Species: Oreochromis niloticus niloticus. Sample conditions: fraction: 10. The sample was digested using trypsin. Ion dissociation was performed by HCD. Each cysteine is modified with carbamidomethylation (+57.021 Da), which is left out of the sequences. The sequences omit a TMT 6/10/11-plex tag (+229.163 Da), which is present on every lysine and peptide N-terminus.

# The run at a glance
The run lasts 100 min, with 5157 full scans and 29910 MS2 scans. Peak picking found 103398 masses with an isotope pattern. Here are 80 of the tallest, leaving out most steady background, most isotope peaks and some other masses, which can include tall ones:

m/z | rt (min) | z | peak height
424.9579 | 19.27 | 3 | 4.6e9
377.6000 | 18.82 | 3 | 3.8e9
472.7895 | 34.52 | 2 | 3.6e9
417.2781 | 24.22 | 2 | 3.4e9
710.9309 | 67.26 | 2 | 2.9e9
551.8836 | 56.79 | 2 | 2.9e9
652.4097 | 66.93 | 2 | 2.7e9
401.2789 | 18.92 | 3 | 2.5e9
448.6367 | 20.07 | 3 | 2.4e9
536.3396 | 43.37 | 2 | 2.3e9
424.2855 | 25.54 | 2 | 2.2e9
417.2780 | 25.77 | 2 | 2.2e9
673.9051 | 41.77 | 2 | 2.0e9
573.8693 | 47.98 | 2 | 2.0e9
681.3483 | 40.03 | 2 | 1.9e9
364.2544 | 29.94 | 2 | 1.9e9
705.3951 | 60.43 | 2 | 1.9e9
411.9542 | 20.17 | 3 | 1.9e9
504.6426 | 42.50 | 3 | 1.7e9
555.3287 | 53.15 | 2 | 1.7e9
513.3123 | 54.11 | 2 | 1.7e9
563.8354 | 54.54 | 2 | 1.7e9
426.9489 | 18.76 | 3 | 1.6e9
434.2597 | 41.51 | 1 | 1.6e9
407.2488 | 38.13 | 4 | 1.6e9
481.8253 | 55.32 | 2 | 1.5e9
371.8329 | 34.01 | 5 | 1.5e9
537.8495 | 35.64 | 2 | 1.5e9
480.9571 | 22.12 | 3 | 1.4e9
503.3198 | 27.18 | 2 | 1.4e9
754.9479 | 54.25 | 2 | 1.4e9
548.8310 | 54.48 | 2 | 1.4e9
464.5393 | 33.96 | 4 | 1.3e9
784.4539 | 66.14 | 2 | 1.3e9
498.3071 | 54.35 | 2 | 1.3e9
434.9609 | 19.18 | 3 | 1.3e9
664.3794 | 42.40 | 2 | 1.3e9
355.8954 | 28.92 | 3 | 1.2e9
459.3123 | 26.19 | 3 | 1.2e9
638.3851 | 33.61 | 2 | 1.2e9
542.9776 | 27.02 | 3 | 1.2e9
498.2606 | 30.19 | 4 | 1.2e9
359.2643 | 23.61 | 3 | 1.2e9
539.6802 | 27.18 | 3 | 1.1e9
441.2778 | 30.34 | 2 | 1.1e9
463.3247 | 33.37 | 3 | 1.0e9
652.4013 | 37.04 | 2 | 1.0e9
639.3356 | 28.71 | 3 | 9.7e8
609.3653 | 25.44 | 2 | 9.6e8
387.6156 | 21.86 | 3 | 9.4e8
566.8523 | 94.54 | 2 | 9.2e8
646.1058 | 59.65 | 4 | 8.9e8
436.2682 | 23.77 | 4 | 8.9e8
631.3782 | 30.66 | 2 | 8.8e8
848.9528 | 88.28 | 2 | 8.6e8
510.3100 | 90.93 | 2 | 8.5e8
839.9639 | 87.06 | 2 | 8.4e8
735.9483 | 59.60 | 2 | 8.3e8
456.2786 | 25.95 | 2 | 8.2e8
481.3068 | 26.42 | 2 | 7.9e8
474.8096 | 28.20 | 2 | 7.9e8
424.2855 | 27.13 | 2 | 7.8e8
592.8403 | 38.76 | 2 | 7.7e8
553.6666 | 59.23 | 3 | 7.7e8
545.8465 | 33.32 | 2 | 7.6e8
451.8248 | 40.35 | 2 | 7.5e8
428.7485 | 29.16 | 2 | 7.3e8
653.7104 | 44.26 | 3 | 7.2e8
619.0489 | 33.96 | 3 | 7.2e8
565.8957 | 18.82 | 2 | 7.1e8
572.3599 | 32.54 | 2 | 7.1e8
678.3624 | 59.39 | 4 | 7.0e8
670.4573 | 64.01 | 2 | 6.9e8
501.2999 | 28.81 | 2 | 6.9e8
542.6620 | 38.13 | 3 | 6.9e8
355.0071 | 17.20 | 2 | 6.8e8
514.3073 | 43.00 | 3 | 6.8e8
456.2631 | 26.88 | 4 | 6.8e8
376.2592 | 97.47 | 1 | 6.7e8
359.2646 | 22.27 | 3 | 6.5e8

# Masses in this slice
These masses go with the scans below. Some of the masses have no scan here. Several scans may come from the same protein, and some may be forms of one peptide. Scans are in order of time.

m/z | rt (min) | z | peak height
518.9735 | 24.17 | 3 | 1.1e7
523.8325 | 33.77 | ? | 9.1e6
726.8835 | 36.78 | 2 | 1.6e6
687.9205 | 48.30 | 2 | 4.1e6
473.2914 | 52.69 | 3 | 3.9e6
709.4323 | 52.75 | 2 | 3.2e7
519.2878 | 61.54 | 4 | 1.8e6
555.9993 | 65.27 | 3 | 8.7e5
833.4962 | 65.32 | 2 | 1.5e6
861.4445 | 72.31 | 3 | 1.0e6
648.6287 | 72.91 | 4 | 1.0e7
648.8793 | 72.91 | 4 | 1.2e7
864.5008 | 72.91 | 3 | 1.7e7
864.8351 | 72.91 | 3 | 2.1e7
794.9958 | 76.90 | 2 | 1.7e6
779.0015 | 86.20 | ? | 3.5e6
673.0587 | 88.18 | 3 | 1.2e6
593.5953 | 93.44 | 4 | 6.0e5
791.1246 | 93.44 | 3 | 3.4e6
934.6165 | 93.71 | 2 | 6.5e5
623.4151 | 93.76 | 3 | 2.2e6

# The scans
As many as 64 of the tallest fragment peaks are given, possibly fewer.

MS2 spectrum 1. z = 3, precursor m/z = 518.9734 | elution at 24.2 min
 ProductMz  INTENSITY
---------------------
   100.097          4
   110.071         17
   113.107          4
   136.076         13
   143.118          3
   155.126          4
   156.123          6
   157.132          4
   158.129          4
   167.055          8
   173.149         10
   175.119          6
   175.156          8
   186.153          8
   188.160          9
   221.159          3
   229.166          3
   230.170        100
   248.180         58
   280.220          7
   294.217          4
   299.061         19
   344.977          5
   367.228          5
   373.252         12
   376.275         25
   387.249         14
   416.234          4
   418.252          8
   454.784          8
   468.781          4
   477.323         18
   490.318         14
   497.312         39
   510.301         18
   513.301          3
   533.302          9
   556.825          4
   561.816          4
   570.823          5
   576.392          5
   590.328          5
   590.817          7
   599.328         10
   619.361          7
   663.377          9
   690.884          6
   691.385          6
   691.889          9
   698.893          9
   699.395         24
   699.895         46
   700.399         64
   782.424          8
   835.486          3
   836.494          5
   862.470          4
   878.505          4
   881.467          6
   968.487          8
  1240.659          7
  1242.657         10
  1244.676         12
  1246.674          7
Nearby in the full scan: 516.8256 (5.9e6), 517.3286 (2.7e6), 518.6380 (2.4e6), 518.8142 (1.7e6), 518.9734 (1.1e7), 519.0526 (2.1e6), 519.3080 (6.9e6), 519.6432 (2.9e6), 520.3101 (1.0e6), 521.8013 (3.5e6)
Potential peptides:
1) KGEYENK (prob. 0.90)
Fragment ions: 230.17 -> whole tag | 376.28 -> y1 | 387.25 -> b3^2+ | 490.32 -> y2 | 136.08 -> imm(Y) | 533.30 -> b5^2+ | 968.49 -> y6 | 782.42 -> y4 | 619.36 -> y3 | 590.33 -> b6^2+ | 294.22 -> b1^2+ | 468.78 -> b4^2+ | 513.30 -> p-NH3^3+

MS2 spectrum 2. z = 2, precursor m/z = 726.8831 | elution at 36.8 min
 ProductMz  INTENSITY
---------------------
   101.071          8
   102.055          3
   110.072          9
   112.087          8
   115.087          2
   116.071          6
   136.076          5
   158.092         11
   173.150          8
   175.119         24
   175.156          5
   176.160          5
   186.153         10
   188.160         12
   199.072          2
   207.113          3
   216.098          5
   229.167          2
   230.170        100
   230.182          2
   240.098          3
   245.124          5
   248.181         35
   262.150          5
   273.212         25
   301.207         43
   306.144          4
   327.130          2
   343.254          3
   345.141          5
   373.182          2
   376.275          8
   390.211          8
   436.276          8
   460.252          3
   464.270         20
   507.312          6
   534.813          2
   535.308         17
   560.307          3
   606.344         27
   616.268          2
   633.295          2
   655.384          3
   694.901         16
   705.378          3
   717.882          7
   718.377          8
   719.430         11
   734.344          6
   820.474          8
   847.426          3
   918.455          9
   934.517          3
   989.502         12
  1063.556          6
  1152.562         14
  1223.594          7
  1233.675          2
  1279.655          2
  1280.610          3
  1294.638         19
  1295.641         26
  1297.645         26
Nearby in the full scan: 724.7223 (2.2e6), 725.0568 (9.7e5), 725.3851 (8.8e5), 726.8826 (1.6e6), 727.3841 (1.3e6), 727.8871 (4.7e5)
Potential peptides:
1) AYAALTNEQSR (prob. 0.99)
Fragment ions: 230.17 -> whole tag | 301.21 -> b1 | 606.34 -> b4 | 273.21 -> a1 | 175.12 -> y1 | 464.27 -> b2 | 535.31 -> b3 | 1152.56 -> y10 | 989.50 -> y9 | 158.09 -> y1-NH3 | 719.43 -> b5 | 918.46 -> y8 | 390.21 -> y3 | 820.47 -> b6 | 436.28 -> a2 | 112.09 -> imm(R-NH3) | 718.38 -> p-NH3^2+ | 101.07 -> imm(Q) | 717.88 -> p-H2O^2+ | 734.34 -> y6 | 1063.56 -> b8 | 507.31 -> a3 | 136.08 -> imm(Y) | 245.12 -> y2-NH3 | 345.14 -> TNE internal | 216.10 -> TN internal | 262.15 -> y2 | 306.14 -> YAA internal | 934.52 -> b7 | 847.43 -> y7 | 102.06 -> imm(E) | 616.27 -> y5-NH3 | 373.18 -> y3-NH3 | 327.13 -> TNE-H2O internal | 633.30 -> y5

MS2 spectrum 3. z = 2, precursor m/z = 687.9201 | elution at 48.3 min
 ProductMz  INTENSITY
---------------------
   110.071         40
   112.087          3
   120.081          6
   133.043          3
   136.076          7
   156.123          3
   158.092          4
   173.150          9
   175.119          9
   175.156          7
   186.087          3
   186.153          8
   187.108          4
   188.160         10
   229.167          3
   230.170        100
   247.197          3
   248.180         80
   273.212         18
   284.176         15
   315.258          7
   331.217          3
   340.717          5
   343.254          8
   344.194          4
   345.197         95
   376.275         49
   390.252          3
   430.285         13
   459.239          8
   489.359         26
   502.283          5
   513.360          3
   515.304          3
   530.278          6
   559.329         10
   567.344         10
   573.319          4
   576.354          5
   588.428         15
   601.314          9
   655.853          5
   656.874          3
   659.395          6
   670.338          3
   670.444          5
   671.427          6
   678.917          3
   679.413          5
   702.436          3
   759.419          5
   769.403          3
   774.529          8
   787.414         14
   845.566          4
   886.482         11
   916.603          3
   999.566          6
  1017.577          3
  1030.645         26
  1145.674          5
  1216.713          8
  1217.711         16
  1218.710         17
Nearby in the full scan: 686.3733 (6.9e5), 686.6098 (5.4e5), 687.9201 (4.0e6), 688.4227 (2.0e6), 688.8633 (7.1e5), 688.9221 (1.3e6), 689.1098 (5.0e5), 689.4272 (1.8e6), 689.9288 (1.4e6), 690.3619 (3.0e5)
Potential peptides: none found

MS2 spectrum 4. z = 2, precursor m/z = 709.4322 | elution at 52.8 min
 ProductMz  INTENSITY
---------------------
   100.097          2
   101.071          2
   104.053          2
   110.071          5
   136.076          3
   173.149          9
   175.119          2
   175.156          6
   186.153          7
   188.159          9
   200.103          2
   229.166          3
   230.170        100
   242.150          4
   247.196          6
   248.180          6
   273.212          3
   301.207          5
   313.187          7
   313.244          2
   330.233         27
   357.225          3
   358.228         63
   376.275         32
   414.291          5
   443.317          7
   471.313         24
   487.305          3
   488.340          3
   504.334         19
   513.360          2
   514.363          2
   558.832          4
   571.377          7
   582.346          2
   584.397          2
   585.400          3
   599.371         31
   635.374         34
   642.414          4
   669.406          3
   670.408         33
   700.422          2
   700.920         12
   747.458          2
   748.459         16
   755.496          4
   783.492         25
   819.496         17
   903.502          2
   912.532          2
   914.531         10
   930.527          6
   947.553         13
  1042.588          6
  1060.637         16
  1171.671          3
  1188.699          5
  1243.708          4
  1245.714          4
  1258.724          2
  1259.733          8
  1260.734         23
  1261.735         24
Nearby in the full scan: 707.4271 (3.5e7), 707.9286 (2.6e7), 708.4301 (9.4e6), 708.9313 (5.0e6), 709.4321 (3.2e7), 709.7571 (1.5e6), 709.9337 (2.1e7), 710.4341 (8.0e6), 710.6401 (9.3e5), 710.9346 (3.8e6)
Potential peptides:
1) QLQAIMQK (prob. 0.99)
Fragment ions: 230.17 -> whole tag | 358.23 -> b1 | 635.37 -> y3 | 670.41 -> b4 | 376.28 -> y1 | 599.37 -> b3 | 330.23 -> a1 | 783.49 -> b5 | 471.31 -> b2 | 504.33 -> y2 | 819.50 -> y5 | 748.46 -> y4 | 1060.64 -> y7 | 947.55 -> y6 | 700.92 -> p-NH3^2+ | 914.53 -> b6 | 313.19 -> LQA internal | 443.32 -> a2 | 571.38 -> a3 | 930.53 -> y6-NH3 | 1042.59 -> b7 | 242.15 -> LQ internal | 642.41 -> a4 | 755.50 -> a5 | 487.31 -> y2-NH3 | 101.07 -> imm(Q) | 104.05 -> imm(M) | 700.42 -> p-H2O^2+ | 200.10 -> QA internal | 582.35 -> b3-NH3

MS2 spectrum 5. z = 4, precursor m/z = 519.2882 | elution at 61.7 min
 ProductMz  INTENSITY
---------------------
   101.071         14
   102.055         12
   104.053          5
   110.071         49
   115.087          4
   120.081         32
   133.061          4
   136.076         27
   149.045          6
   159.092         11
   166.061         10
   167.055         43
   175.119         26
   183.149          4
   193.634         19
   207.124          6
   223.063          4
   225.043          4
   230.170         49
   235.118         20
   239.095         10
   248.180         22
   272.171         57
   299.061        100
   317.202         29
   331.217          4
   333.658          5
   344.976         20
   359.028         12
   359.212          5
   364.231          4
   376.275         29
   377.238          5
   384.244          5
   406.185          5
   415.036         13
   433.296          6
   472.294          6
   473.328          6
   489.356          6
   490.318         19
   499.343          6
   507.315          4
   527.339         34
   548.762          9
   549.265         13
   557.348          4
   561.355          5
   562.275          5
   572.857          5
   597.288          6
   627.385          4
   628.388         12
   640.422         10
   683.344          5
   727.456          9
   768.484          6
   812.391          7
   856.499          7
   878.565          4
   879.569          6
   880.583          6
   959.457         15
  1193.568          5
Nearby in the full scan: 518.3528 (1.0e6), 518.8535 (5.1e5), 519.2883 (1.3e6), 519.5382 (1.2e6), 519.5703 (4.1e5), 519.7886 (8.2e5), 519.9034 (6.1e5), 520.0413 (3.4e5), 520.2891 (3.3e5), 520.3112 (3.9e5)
Potential peptides:
1) SPLLQLPHFEEEHLR (prob. 0.99)
Fragment ions: 230.17 -> whole tag | 110.07 -> imm(H) | 527.34 -> b3 | 120.08 -> imm(F) | 317.20 -> b1 | 175.12 -> y1 | 959.46 -> y7 | 101.07 -> imm(Q) | 102.06 -> imm(E) | 640.42 -> b4 | 548.76 -> y8^2+ | 812.39 -> y6 | 768.48 -> b5 | 499.34 -> a3 | 597.29 -> y9^2+ | 1193.57 -> y9 | 683.34 -> y5

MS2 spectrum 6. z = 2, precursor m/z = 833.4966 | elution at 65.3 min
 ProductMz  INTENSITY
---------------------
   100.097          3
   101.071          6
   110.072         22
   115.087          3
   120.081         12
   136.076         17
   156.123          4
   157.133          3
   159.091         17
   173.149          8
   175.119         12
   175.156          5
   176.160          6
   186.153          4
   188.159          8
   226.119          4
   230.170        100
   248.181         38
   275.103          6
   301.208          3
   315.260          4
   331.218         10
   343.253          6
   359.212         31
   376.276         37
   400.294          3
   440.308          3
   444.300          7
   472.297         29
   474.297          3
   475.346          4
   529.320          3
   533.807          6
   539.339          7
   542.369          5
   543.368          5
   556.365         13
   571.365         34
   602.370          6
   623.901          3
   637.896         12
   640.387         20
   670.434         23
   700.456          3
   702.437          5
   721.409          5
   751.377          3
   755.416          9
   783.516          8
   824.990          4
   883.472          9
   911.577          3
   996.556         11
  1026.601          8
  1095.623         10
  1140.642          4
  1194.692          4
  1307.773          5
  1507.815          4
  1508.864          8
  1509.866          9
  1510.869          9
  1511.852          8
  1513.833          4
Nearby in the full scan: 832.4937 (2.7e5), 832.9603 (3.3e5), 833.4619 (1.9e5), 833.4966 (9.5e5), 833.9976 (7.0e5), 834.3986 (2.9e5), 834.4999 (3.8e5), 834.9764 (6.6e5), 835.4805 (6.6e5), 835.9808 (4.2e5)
Potential peptides:
1) ELVVLQDTYK (prob. 0.99)
Fragment ions: 230.17 -> whole tag | 376.28 -> y1 | 571.37 -> b3 | 359.21 -> b1 | 472.30 -> b2 | 670.43 -> b4 | 640.39 -> y3 | 136.08 -> imm(Y) | 996.56 -> y6 | 331.22 -> a1 | 1095.62 -> y7 | 755.42 -> y4 | 883.47 -> y5 | 1026.60 -> b7 | 783.52 -> b5 | 539.34 -> y2 | 444.30 -> a2 | 101.07 -> imm(Q) | 543.37 -> a3 | 1307.77 -> y9 | 1194.69 -> y8 | 911.58 -> b6

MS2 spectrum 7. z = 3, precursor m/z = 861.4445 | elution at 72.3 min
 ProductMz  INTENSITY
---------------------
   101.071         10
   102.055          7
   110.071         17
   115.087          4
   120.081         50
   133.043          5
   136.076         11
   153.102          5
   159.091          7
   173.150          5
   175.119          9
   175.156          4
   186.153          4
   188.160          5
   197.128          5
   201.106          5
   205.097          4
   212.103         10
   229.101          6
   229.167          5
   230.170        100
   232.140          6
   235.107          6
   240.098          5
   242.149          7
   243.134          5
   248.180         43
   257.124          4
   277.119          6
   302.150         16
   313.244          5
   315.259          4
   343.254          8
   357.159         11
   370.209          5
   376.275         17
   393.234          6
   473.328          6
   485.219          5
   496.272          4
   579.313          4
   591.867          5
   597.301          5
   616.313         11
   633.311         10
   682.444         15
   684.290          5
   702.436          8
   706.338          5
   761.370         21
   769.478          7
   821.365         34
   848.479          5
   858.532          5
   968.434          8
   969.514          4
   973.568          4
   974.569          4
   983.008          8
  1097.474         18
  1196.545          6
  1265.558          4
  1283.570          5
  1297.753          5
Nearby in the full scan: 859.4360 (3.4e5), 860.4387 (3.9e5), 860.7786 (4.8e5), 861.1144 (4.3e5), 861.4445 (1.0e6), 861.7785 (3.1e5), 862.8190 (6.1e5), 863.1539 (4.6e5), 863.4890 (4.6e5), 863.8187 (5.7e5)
Potential peptides:
1) GCTGTDFEVSPNLKPMQQI picked at isotope +2 (prob. 0.90)
Fragment ions: 230.17 -> whole tag | 120.08 -> imm(F) | 821.37 -> b6 | 1097.47 -> b8 | 682.44 -> PNLK internal | 616.31 -> y5 | 357.16 -> PMQ internal | 101.07 -> imm(Q) | 983.01 -> b14^2+ | 968.43 -> b7 | 102.06 -> imm(E) | 242.15 -> y2-H2O | 1196.55 -> b9 | 706.34 -> b5 | 370.21 -> y3-H2O | 485.22 -> PMQQ internal | 1297.75 -> y9 | 133.04 -> imm(C(cam)) | 243.13 -> y2-NH3 | 1283.57 -> b10 | 974.57 -> y6 isotope | 1265.56 -> b10-H2O | 973.57 -> y6

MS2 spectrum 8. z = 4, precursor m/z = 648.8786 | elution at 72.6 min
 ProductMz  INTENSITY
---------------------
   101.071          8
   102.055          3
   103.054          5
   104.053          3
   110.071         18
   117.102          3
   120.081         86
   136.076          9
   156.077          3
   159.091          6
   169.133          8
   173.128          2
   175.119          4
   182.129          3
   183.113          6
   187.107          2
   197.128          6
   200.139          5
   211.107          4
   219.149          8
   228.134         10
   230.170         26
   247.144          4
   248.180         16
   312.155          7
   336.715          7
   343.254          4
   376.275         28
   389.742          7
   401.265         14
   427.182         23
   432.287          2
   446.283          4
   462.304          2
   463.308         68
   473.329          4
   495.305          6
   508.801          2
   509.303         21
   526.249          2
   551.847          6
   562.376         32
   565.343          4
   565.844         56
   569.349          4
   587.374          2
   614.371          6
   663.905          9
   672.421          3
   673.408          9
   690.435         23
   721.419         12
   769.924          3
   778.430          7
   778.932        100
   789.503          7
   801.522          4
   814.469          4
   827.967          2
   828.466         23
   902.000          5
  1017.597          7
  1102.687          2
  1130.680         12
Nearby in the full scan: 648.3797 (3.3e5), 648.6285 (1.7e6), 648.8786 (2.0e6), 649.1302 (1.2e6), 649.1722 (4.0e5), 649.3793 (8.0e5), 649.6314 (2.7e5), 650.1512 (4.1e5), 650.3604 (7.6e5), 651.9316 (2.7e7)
Potential peptides:
1) KVDSELPVDDVFVQVSK picked at isotope +1 (prob. 0.99)
Fragment ions: 778.93 -> b10^2+ | 120.08 -> imm(F) | 463.31 -> y2 | 565.84 -> b6^2+ | 562.38 -> y3 | 376.28 -> y1 | 230.17 -> whole tag | 828.47 -> b11^2+ | 427.18 -> PVDD internal | 690.44 -> y4 | 509.30 -> b5^2+ | 401.27 -> b3^2+ | 721.42 -> b9^2+ | 1130.68 -> b6 | 228.13 -> VQ internal | 663.91 -> b8^2+ | 673.41 -> y4-NH3 | 219.15 -> VF-CO internal | 101.07 -> imm(Q) | 169.13 -> PV-CO internal | 312.16 -> PVD internal | 789.50 -> y5 | 336.72 -> y4-H2O^2+ | 1017.60 -> b5 | 614.37 -> b7^2+ | 197.13 -> PV internal | 902.00 -> b12^2+ | 200.14 -> VQ-CO internal | 446.28 -> y2-NH3 | 247.14 -> VF internal | 801.52 -> b3 | 672.42 -> y4-H2O | 769.92 -> b10-H2O^2+ | 102.06 -> imm(E) | 526.25 -> PVDDV internal | 1102.69 -> a6 | 187.11 -> VS internal

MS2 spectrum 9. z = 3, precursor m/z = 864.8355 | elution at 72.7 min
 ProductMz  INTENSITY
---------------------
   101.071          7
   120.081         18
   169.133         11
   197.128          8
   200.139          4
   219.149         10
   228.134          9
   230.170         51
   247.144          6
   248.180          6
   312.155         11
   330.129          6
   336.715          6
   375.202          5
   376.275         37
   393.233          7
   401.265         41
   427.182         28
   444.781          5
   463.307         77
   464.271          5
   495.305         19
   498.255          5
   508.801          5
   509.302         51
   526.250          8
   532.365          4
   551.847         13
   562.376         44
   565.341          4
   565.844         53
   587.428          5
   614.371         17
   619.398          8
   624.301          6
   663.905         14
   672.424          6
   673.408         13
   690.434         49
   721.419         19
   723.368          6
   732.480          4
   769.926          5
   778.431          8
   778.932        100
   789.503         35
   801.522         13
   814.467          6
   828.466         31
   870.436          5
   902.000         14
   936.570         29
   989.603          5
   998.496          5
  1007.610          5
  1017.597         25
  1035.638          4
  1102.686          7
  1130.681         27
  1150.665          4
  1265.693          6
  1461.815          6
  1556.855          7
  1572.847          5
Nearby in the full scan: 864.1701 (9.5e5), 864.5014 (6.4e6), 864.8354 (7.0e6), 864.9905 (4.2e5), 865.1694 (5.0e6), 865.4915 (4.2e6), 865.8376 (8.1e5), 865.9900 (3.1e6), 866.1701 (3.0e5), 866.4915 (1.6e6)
Potential peptides:
1) KVDSELPVDDVFVQVSK picked at isotope +1 (prob. 0.99)
Fragment ions: 778.93 -> b10^2+ | 463.31 -> y2 | 565.84 -> b6^2+ | 509.30 -> b5^2+ | 230.17 -> whole tag | 690.43 -> y4 | 562.38 -> y3 | 401.27 -> b3^2+ | 376.28 -> y1 | 789.50 -> y5 | 828.47 -> b11^2+ | 936.57 -> y6 | 427.18 -> PVDD internal | 1130.68 -> b6 | 1017.60 -> b5 | 721.42 -> b9^2+ | 120.08 -> imm(F) | 614.37 -> b7^2+ | 902.00 -> b12^2+ | 663.91 -> b8^2+ | 801.52 -> b3 | 673.41 -> y4-NH3 | 169.13 -> PV-CO internal | 312.16 -> PVD internal | 219.15 -> VF-CO internal | 228.13 -> VQ internal | 197.13 -> PV internal | 526.25 -> PVDDV internal | 1102.69 -> a6 | 101.07 -> imm(Q) | 1556.86 -> b10 | 1265.69 -> y9 | 247.14 -> VF internal | 1461.82 -> y11 | 672.42 -> y4-H2O | 330.13 -> VDD internal | 336.72 -> y4-H2O^2+ | 587.43 -> b1 | 375.20 -> FVQ internal | 989.60 -> a5 | 769.93 -> b10-H2O^2+ | 444.78 -> b4^2+ | 200.14 -> VQ-CO internal | 1150.67 -> y8 | 1035.64 -> y7

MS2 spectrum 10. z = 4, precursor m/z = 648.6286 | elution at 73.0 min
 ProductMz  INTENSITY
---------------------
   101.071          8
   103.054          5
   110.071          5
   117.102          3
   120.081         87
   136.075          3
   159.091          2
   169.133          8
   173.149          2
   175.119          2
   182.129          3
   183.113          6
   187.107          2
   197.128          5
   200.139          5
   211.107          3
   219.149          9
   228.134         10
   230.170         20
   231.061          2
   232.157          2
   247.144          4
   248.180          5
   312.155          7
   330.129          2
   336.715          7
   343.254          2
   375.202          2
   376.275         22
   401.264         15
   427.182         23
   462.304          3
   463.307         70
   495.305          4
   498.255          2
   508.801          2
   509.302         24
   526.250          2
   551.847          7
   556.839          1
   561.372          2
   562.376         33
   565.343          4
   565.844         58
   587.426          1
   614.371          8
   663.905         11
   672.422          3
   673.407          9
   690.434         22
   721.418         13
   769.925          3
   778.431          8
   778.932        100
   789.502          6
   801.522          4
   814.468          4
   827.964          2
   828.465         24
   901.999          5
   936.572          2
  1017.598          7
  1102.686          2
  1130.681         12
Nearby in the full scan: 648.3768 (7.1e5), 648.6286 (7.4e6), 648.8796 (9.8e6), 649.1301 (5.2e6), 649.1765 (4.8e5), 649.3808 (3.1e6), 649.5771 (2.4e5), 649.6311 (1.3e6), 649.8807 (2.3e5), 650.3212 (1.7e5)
Potential peptides:
1) KVDSELPVDDVFVQVSK (prob. 0.99)
Fragment ions: 778.93 -> b10^2+ | 120.08 -> imm(F) | 463.31 -> y2 | 565.84 -> b6^2+ | 562.38 -> y3 | 828.47 -> b11^2+ | 509.30 -> b5^2+ | 427.18 -> PVDD internal | 690.43 -> y4 | 376.28 -> y1 | 230.17 -> whole tag | 401.26 -> b3^2+ | 721.42 -> b9^2+ | 1130.68 -> b6 | 663.91 -> b8^2+ | 228.13 -> VQ internal | 219.15 -> VF-CO internal | 673.41 -> y4-NH3 | 614.37 -> b7^2+ | 101.07 -> imm(Q) | 169.13 -> PV-CO internal | 312.16 -> PVD internal | 1017.60 -> b5 | 336.72 -> y4-H2O^2+ | 789.50 -> y5 | 197.13 -> PV internal | 902.00 -> b12^2+ | 200.14 -> VQ-CO internal | 247.14 -> VF internal | 801.52 -> b3 | 672.42 -> y4-H2O | 769.93 -> b10-H2O^2+ | 375.20 -> FVQ internal | 187.11 -> VS internal | 526.25 -> PVDDV internal | 231.06 -> DD internal | 232.16 -> y2^2+ | 1102.69 -> a6 | 330.13 -> VDD internal | 936.57 -> y6 | 556.84 -> b6-H2O^2+ | 587.43 -> b1

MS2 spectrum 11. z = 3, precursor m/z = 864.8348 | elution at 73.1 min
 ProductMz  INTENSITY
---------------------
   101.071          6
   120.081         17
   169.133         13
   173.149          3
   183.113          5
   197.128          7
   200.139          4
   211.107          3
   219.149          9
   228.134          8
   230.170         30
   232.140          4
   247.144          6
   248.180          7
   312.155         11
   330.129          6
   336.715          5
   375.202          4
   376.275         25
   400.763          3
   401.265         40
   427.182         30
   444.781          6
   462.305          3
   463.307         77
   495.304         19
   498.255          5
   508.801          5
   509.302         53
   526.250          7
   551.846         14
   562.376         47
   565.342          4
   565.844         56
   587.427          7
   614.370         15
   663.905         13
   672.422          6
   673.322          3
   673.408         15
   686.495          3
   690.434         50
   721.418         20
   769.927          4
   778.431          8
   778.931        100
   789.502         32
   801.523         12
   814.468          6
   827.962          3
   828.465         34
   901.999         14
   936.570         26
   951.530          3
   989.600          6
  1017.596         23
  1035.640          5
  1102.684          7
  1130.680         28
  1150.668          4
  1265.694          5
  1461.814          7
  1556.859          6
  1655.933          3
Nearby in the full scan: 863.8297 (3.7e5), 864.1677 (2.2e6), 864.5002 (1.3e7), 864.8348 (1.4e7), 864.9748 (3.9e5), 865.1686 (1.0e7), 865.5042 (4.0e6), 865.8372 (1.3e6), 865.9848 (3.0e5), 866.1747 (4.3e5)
Potential peptides:
1) KVDSELPVDDVFVQVSK picked at isotope +1 (prob. 0.99)
Fragment ions: 778.93 -> b10^2+ | 463.31 -> y2 | 565.84 -> b6^2+ | 509.30 -> b5^2+ | 690.43 -> y4 | 562.38 -> y3 | 401.27 -> b3^2+ | 828.47 -> b11^2+ | 789.50 -> y5 | 427.18 -> PVDD internal | 230.17 -> whole tag | 1130.68 -> b6 | 936.57 -> y6 | 376.28 -> y1 | 1017.60 -> b5 | 721.42 -> b9^2+ | 120.08 -> imm(F) | 614.37 -> b7^2+ | 673.41 -> y4-NH3 | 902.00 -> b12^2+ | 663.91 -> b8^2+ | 169.13 -> PV-CO internal | 801.52 -> b3 | 312.16 -> PVD internal | 219.15 -> VF-CO internal | 228.13 -> VQ internal | 197.13 -> PV internal | 587.43 -> b1 | 1102.68 -> a6 | 526.25 -> PVDDV internal | 1461.81 -> y11 | 1556.86 -> b10 | 247.14 -> VF internal | 330.13 -> VDD internal | 989.60 -> a5 | 444.78 -> b4^2+ | 672.42 -> y4-H2O | 101.07 -> imm(Q) | 1265.69 -> y9 | 336.72 -> y4-H2O^2+ | 1035.64 -> y7 | 375.20 -> FVQ internal | 1150.67 -> y8 | 769.93 -> b10-H2O^2+ | 200.14 -> VQ-CO internal | 673.32 -> PVDDVF internal | 1655.93 -> b11 | 951.53 -> b13^2+ | 686.50 -> b2

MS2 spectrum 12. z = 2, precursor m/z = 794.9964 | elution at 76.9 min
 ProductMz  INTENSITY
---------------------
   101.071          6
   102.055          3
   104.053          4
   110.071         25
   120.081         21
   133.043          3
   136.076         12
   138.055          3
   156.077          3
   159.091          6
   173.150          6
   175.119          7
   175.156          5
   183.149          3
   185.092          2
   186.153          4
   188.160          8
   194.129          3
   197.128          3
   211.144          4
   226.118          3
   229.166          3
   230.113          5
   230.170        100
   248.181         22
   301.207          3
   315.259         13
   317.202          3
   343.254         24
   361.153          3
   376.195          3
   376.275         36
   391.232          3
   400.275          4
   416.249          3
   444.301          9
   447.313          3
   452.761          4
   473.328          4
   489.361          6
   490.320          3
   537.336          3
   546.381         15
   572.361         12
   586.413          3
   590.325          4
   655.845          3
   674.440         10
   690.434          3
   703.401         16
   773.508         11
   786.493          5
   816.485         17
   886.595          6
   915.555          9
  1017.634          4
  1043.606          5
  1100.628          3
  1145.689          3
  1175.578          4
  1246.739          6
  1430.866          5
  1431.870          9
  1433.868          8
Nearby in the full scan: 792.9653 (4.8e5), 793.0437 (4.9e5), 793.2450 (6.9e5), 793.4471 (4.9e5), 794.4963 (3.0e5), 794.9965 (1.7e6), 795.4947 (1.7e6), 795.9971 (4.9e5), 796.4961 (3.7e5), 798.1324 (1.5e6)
Potential peptides:
1) LTQMIVQGLK (prob. 0.99)
Fragment ions: 230.17 -> whole tag | 376.28 -> y1 | 343.25 -> b1 | 816.49 -> b5 | 703.40 -> b4 | 546.38 -> y3 | 315.26 -> a1 | 572.36 -> b3 | 773.51 -> y5 | 674.44 -> y4 | 915.56 -> b6 | 444.30 -> b2 | 886.60 -> y6 | 489.36 -> y2 | 101.07 -> imm(Q) | 1246.74 -> y9 | 1043.61 -> b7 | 104.05 -> imm(M) | 1017.63 -> y7 | 1100.63 -> b8 | 1145.69 -> y8 | 361.15 -> TQM internal

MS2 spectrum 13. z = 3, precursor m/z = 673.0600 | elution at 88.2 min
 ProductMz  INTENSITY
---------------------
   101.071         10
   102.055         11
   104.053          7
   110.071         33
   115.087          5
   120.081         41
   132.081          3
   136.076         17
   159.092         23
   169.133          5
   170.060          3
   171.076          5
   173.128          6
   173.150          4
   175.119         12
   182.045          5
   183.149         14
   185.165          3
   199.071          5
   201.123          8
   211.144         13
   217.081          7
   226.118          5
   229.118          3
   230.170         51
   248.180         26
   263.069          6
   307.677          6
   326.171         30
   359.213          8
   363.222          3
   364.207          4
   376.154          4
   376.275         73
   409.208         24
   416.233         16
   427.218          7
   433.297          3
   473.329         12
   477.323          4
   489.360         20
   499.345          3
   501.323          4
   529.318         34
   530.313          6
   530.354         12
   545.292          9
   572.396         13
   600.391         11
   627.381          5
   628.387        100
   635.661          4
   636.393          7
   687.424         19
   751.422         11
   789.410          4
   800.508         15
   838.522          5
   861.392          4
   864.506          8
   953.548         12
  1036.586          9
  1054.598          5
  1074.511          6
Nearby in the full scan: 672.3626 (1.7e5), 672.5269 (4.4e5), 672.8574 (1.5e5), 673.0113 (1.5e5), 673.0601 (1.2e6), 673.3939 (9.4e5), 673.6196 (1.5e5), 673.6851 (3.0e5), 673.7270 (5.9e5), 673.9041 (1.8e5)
Potential peptides:
1) GELVPLDTVLDM[+15.9949]IK (prob. 0.99)
Fragment ions: 628.39 -> b4 | 376.28 -> y1 | 230.17 -> whole tag | 529.32 -> b3 | 326.17 -> PLD internal | 489.36 -> y2 | 687.42 -> y4-CH4SO | 416.23 -> b2 | 800.51 -> y5-CH4SO | 572.40 -> y3-CH4SO | 953.55 -> b7 | 600.39 -> a4 | 102.06 -> imm(E) | 751.42 -> y4 | 1036.59 -> b8-H2O | 864.51 -> y5 | 104.05 -> imm(M) | 636.39 -> y3 | 427.22 -> PLDT internal | 838.52 -> b6 | 1054.60 -> b8 | 501.32 -> a3 | 376.15 -> LDM[+15.9949] internal

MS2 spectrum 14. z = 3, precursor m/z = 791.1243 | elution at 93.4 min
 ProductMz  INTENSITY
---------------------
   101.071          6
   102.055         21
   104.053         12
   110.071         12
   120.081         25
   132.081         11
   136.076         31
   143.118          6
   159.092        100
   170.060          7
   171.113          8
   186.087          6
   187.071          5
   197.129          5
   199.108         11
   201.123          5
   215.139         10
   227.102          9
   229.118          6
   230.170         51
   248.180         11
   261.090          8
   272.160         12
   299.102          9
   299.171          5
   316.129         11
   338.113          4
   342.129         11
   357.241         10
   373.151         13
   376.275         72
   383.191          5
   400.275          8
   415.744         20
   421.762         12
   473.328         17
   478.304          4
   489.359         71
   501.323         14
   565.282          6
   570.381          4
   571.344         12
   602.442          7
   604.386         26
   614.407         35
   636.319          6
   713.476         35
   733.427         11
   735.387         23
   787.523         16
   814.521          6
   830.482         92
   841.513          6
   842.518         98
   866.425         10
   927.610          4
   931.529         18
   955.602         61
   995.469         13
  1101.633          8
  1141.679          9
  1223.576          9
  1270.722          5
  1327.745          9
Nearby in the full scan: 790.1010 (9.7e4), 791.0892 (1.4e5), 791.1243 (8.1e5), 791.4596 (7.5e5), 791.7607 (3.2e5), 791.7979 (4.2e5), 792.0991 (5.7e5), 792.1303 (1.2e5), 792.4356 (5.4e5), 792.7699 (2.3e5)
Potential peptides:
1) GLTLVEIWEGLTPEDIK (prob. 0.99)
Fragment ions: 159.09 -> imm(W) | 842.52 -> b6 | 830.48 -> y5 | 376.28 -> y1 | 489.36 -> y2 | 955.60 -> b7 | 230.17 -> whole tag | 614.41 -> b4 | 713.48 -> b5 | 604.39 -> y3 | 102.06 -> imm(E) | 415.74 -> y5^2+ | 931.53 -> y6 | 473.33 -> a3 | 501.32 -> b3 | 373.15 -> WEG internal | 272.16 -> GLT internal | 342.13 -> PED internal | 733.43 -> y4 | 316.13 -> WE internal | 199.11 -> TP internal | 215.14 -> LT internal | 227.10 -> PE internal | 1141.68 -> b8 | 1327.75 -> b10 | 171.11 -> GL internal | 400.28 -> b2 | 1101.63 -> y8 | 229.12 -> VE internal | 143.12 -> GL-CO internal | 814.52 -> a6 | 201.12 -> VE-CO internal | 1270.72 -> b9 | 197.13 -> LT-H2O internal | 187.07 -> EG internal | 927.61 -> a7

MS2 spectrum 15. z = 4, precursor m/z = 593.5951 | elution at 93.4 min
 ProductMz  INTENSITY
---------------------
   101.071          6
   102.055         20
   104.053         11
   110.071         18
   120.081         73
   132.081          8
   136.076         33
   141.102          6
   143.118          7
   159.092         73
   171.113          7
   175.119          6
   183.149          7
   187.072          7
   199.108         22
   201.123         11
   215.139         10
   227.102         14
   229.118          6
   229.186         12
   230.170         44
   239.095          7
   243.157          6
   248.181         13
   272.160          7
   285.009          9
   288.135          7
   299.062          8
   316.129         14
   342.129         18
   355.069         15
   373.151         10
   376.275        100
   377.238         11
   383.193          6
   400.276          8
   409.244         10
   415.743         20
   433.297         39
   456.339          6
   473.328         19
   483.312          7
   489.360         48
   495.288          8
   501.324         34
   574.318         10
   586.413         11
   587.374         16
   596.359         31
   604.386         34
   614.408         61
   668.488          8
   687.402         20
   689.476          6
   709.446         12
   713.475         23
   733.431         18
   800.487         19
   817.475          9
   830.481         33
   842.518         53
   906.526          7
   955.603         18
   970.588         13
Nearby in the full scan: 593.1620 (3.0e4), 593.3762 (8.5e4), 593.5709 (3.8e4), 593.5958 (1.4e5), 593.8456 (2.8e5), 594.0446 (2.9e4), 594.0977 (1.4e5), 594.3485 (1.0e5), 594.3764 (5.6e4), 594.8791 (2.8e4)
Same neutral mass as scan 14, at another charge and at about the same time. The peaks in common include that scan's b6, b7, y1, y2, y3, y4, y5 and y5^2+.
Potential peptides:
1) GLTLVEIWEGLTPEDIK (prob. 0.99)
Fragment ions: 376.28 -> y1 | 159.09 -> imm(W) | 614.41 -> b4 | 842.52 -> b6 | 489.36 -> y2 | 230.17 -> whole tag | 501.32 -> b3 | 604.39 -> y3 | 830.48 -> y5 | 713.48 -> b5 | 199.11 -> TP internal | 415.74 -> y5^2+ | 102.06 -> imm(E) | 473.33 -> a3 | 342.13 -> PED internal | 733.43 -> y4 | 955.60 -> b7 | 227.10 -> PE internal | 316.13 -> WE internal | 201.12 -> VE-CO internal | 586.41 -> a4 | 215.14 -> LT internal | 373.15 -> WEG internal | 400.28 -> b2 | 483.31 -> b3-H2O | 171.11 -> GL internal | 272.16 -> GLT internal | 288.14 -> WE-CO internal | 143.12 -> GL-CO internal | 187.07 -> EG internal | 229.12 -> VE internal

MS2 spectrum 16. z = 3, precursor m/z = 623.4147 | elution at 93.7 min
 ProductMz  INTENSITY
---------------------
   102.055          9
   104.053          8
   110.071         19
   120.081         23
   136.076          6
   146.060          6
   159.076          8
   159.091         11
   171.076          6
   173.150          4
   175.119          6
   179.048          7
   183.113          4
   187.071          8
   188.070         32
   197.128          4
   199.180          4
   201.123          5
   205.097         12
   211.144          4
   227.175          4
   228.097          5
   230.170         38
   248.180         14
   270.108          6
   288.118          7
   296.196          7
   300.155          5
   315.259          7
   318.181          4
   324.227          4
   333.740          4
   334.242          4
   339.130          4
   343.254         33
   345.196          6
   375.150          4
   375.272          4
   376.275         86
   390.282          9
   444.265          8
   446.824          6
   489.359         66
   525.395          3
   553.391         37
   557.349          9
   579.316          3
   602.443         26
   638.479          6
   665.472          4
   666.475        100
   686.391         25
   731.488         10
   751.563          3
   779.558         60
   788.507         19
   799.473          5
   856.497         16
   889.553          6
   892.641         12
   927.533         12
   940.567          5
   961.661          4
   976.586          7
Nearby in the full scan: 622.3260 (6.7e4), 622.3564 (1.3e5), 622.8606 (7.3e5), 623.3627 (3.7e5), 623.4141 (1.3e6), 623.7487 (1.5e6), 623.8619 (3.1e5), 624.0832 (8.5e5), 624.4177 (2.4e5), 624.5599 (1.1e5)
Potential peptides:
1) LPLLILSTGELLK (prob. 0.99)
Fragment ions: 666.48 -> b4 | 376.28 -> y1 | 489.36 -> y2 | 779.56 -> b5 | 230.17 -> whole tag | 553.39 -> b3 | 343.25 -> b1 | 602.44 -> y3 | 788.51 -> y5 | 892.64 -> b6 | 731.49 -> y4 | 102.06 -> imm(E) | 187.07 -> GE internal | 159.08 -> TG internal | 315.26 -> a1 | 976.59 -> y7 | 288.12 -> TGE internal | 889.55 -> y6 | 638.48 -> a4 | 270.11 -> TGE-H2O internal | 300.16 -> GEL internal | 201.12 -> LS internal | 199.18 -> LL-CO internal | 227.18 -> LL internal | 211.14 -> PL internal | 324.23 -> PLL internal | 961.66 -> b7-H2O | 375.15 -> STGE internal | 183.11 -> LS-H2O internal | 525.40 -> a3 | 751.56 -> a5

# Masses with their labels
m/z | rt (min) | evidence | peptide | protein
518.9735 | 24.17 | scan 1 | KGEYENK | Ciliary neurotrophic factor (A0A669BYL5)
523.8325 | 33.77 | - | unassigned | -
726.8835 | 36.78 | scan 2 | AYAALTNEQSR | SEC63
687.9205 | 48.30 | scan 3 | unassigned | -
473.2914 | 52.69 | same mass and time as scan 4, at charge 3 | QLQAIMQK | AK1
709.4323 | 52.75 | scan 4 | QLQAIMQK | AK1
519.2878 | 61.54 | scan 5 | SPLLQLPHFEEEHLR | SEC63
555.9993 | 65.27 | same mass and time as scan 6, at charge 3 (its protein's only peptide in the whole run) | ELVVLQDTYK | a variant or close relative of C-type lectin domain family 4 member M (A0A669DMF7) (rests on one peptide)
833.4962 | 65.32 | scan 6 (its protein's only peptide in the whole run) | ELVVLQDTYK | a variant or close relative of C-type lectin domain family 4 member M (A0A669DMF7) (rests on one peptide)
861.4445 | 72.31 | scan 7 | GCTGTDFEVSPNLKPMQQI picked at isotope +2 | OXCT2
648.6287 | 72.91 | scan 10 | KVDSELPVDDVFVQVSK | AK1
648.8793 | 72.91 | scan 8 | KVDSELPVDDVFVQVSK picked at isotope +1 | AK1
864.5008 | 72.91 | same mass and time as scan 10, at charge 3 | KVDSELPVDDVFVQVSK | AK1
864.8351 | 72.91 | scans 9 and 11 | KVDSELPVDDVFVQVSK picked at isotope +1 | AK1
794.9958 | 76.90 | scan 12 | LTQMIVQGLK | SEC63
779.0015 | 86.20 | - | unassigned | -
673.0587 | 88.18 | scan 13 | GELVPLDTVLDM[+15.9949]IK | AK1
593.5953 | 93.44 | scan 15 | GLTLVEIWEGLTPEDIK | OXCT2
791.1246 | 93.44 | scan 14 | GLTLVEIWEGLTPEDIK | OXCT2
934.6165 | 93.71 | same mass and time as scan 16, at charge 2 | LPLLILSTGELLK | Ciliary neurotrophic factor (A0A669BYL5)
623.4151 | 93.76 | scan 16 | LPLLILSTGELLK | Ciliary neurotrophic factor (A0A669BYL5)

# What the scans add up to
- Scans 1 and 16: 2 peptides of Ciliary neurotrophic factor (A0A669BYL5). These scans cover residues 83-89 and 97-109 of its 186 residues.
- Scans 2, 5 and 12: 3 peptides of Translocation protein SEC63 homolog (SEC63, A0A669BUM6). These scans cover residues 148-158, 366-375 and 379-393 of its 761 residues.
- Scans 4, 8, 9, 10, 11 and 13: 3 peptides of Adenylate kinase isoenzyme 1 (AK1, I3KCM4). These scans cover residues 58-79 and 174-190 of its 195 residues.
- Scans 7, 14 and 15: 2 peptides of Succinyl-CoA:3-ketoacid-coenzyme A transferase (OXCT2, A0A669F8K0). These scans cover residues 538-573 of its 573 residues.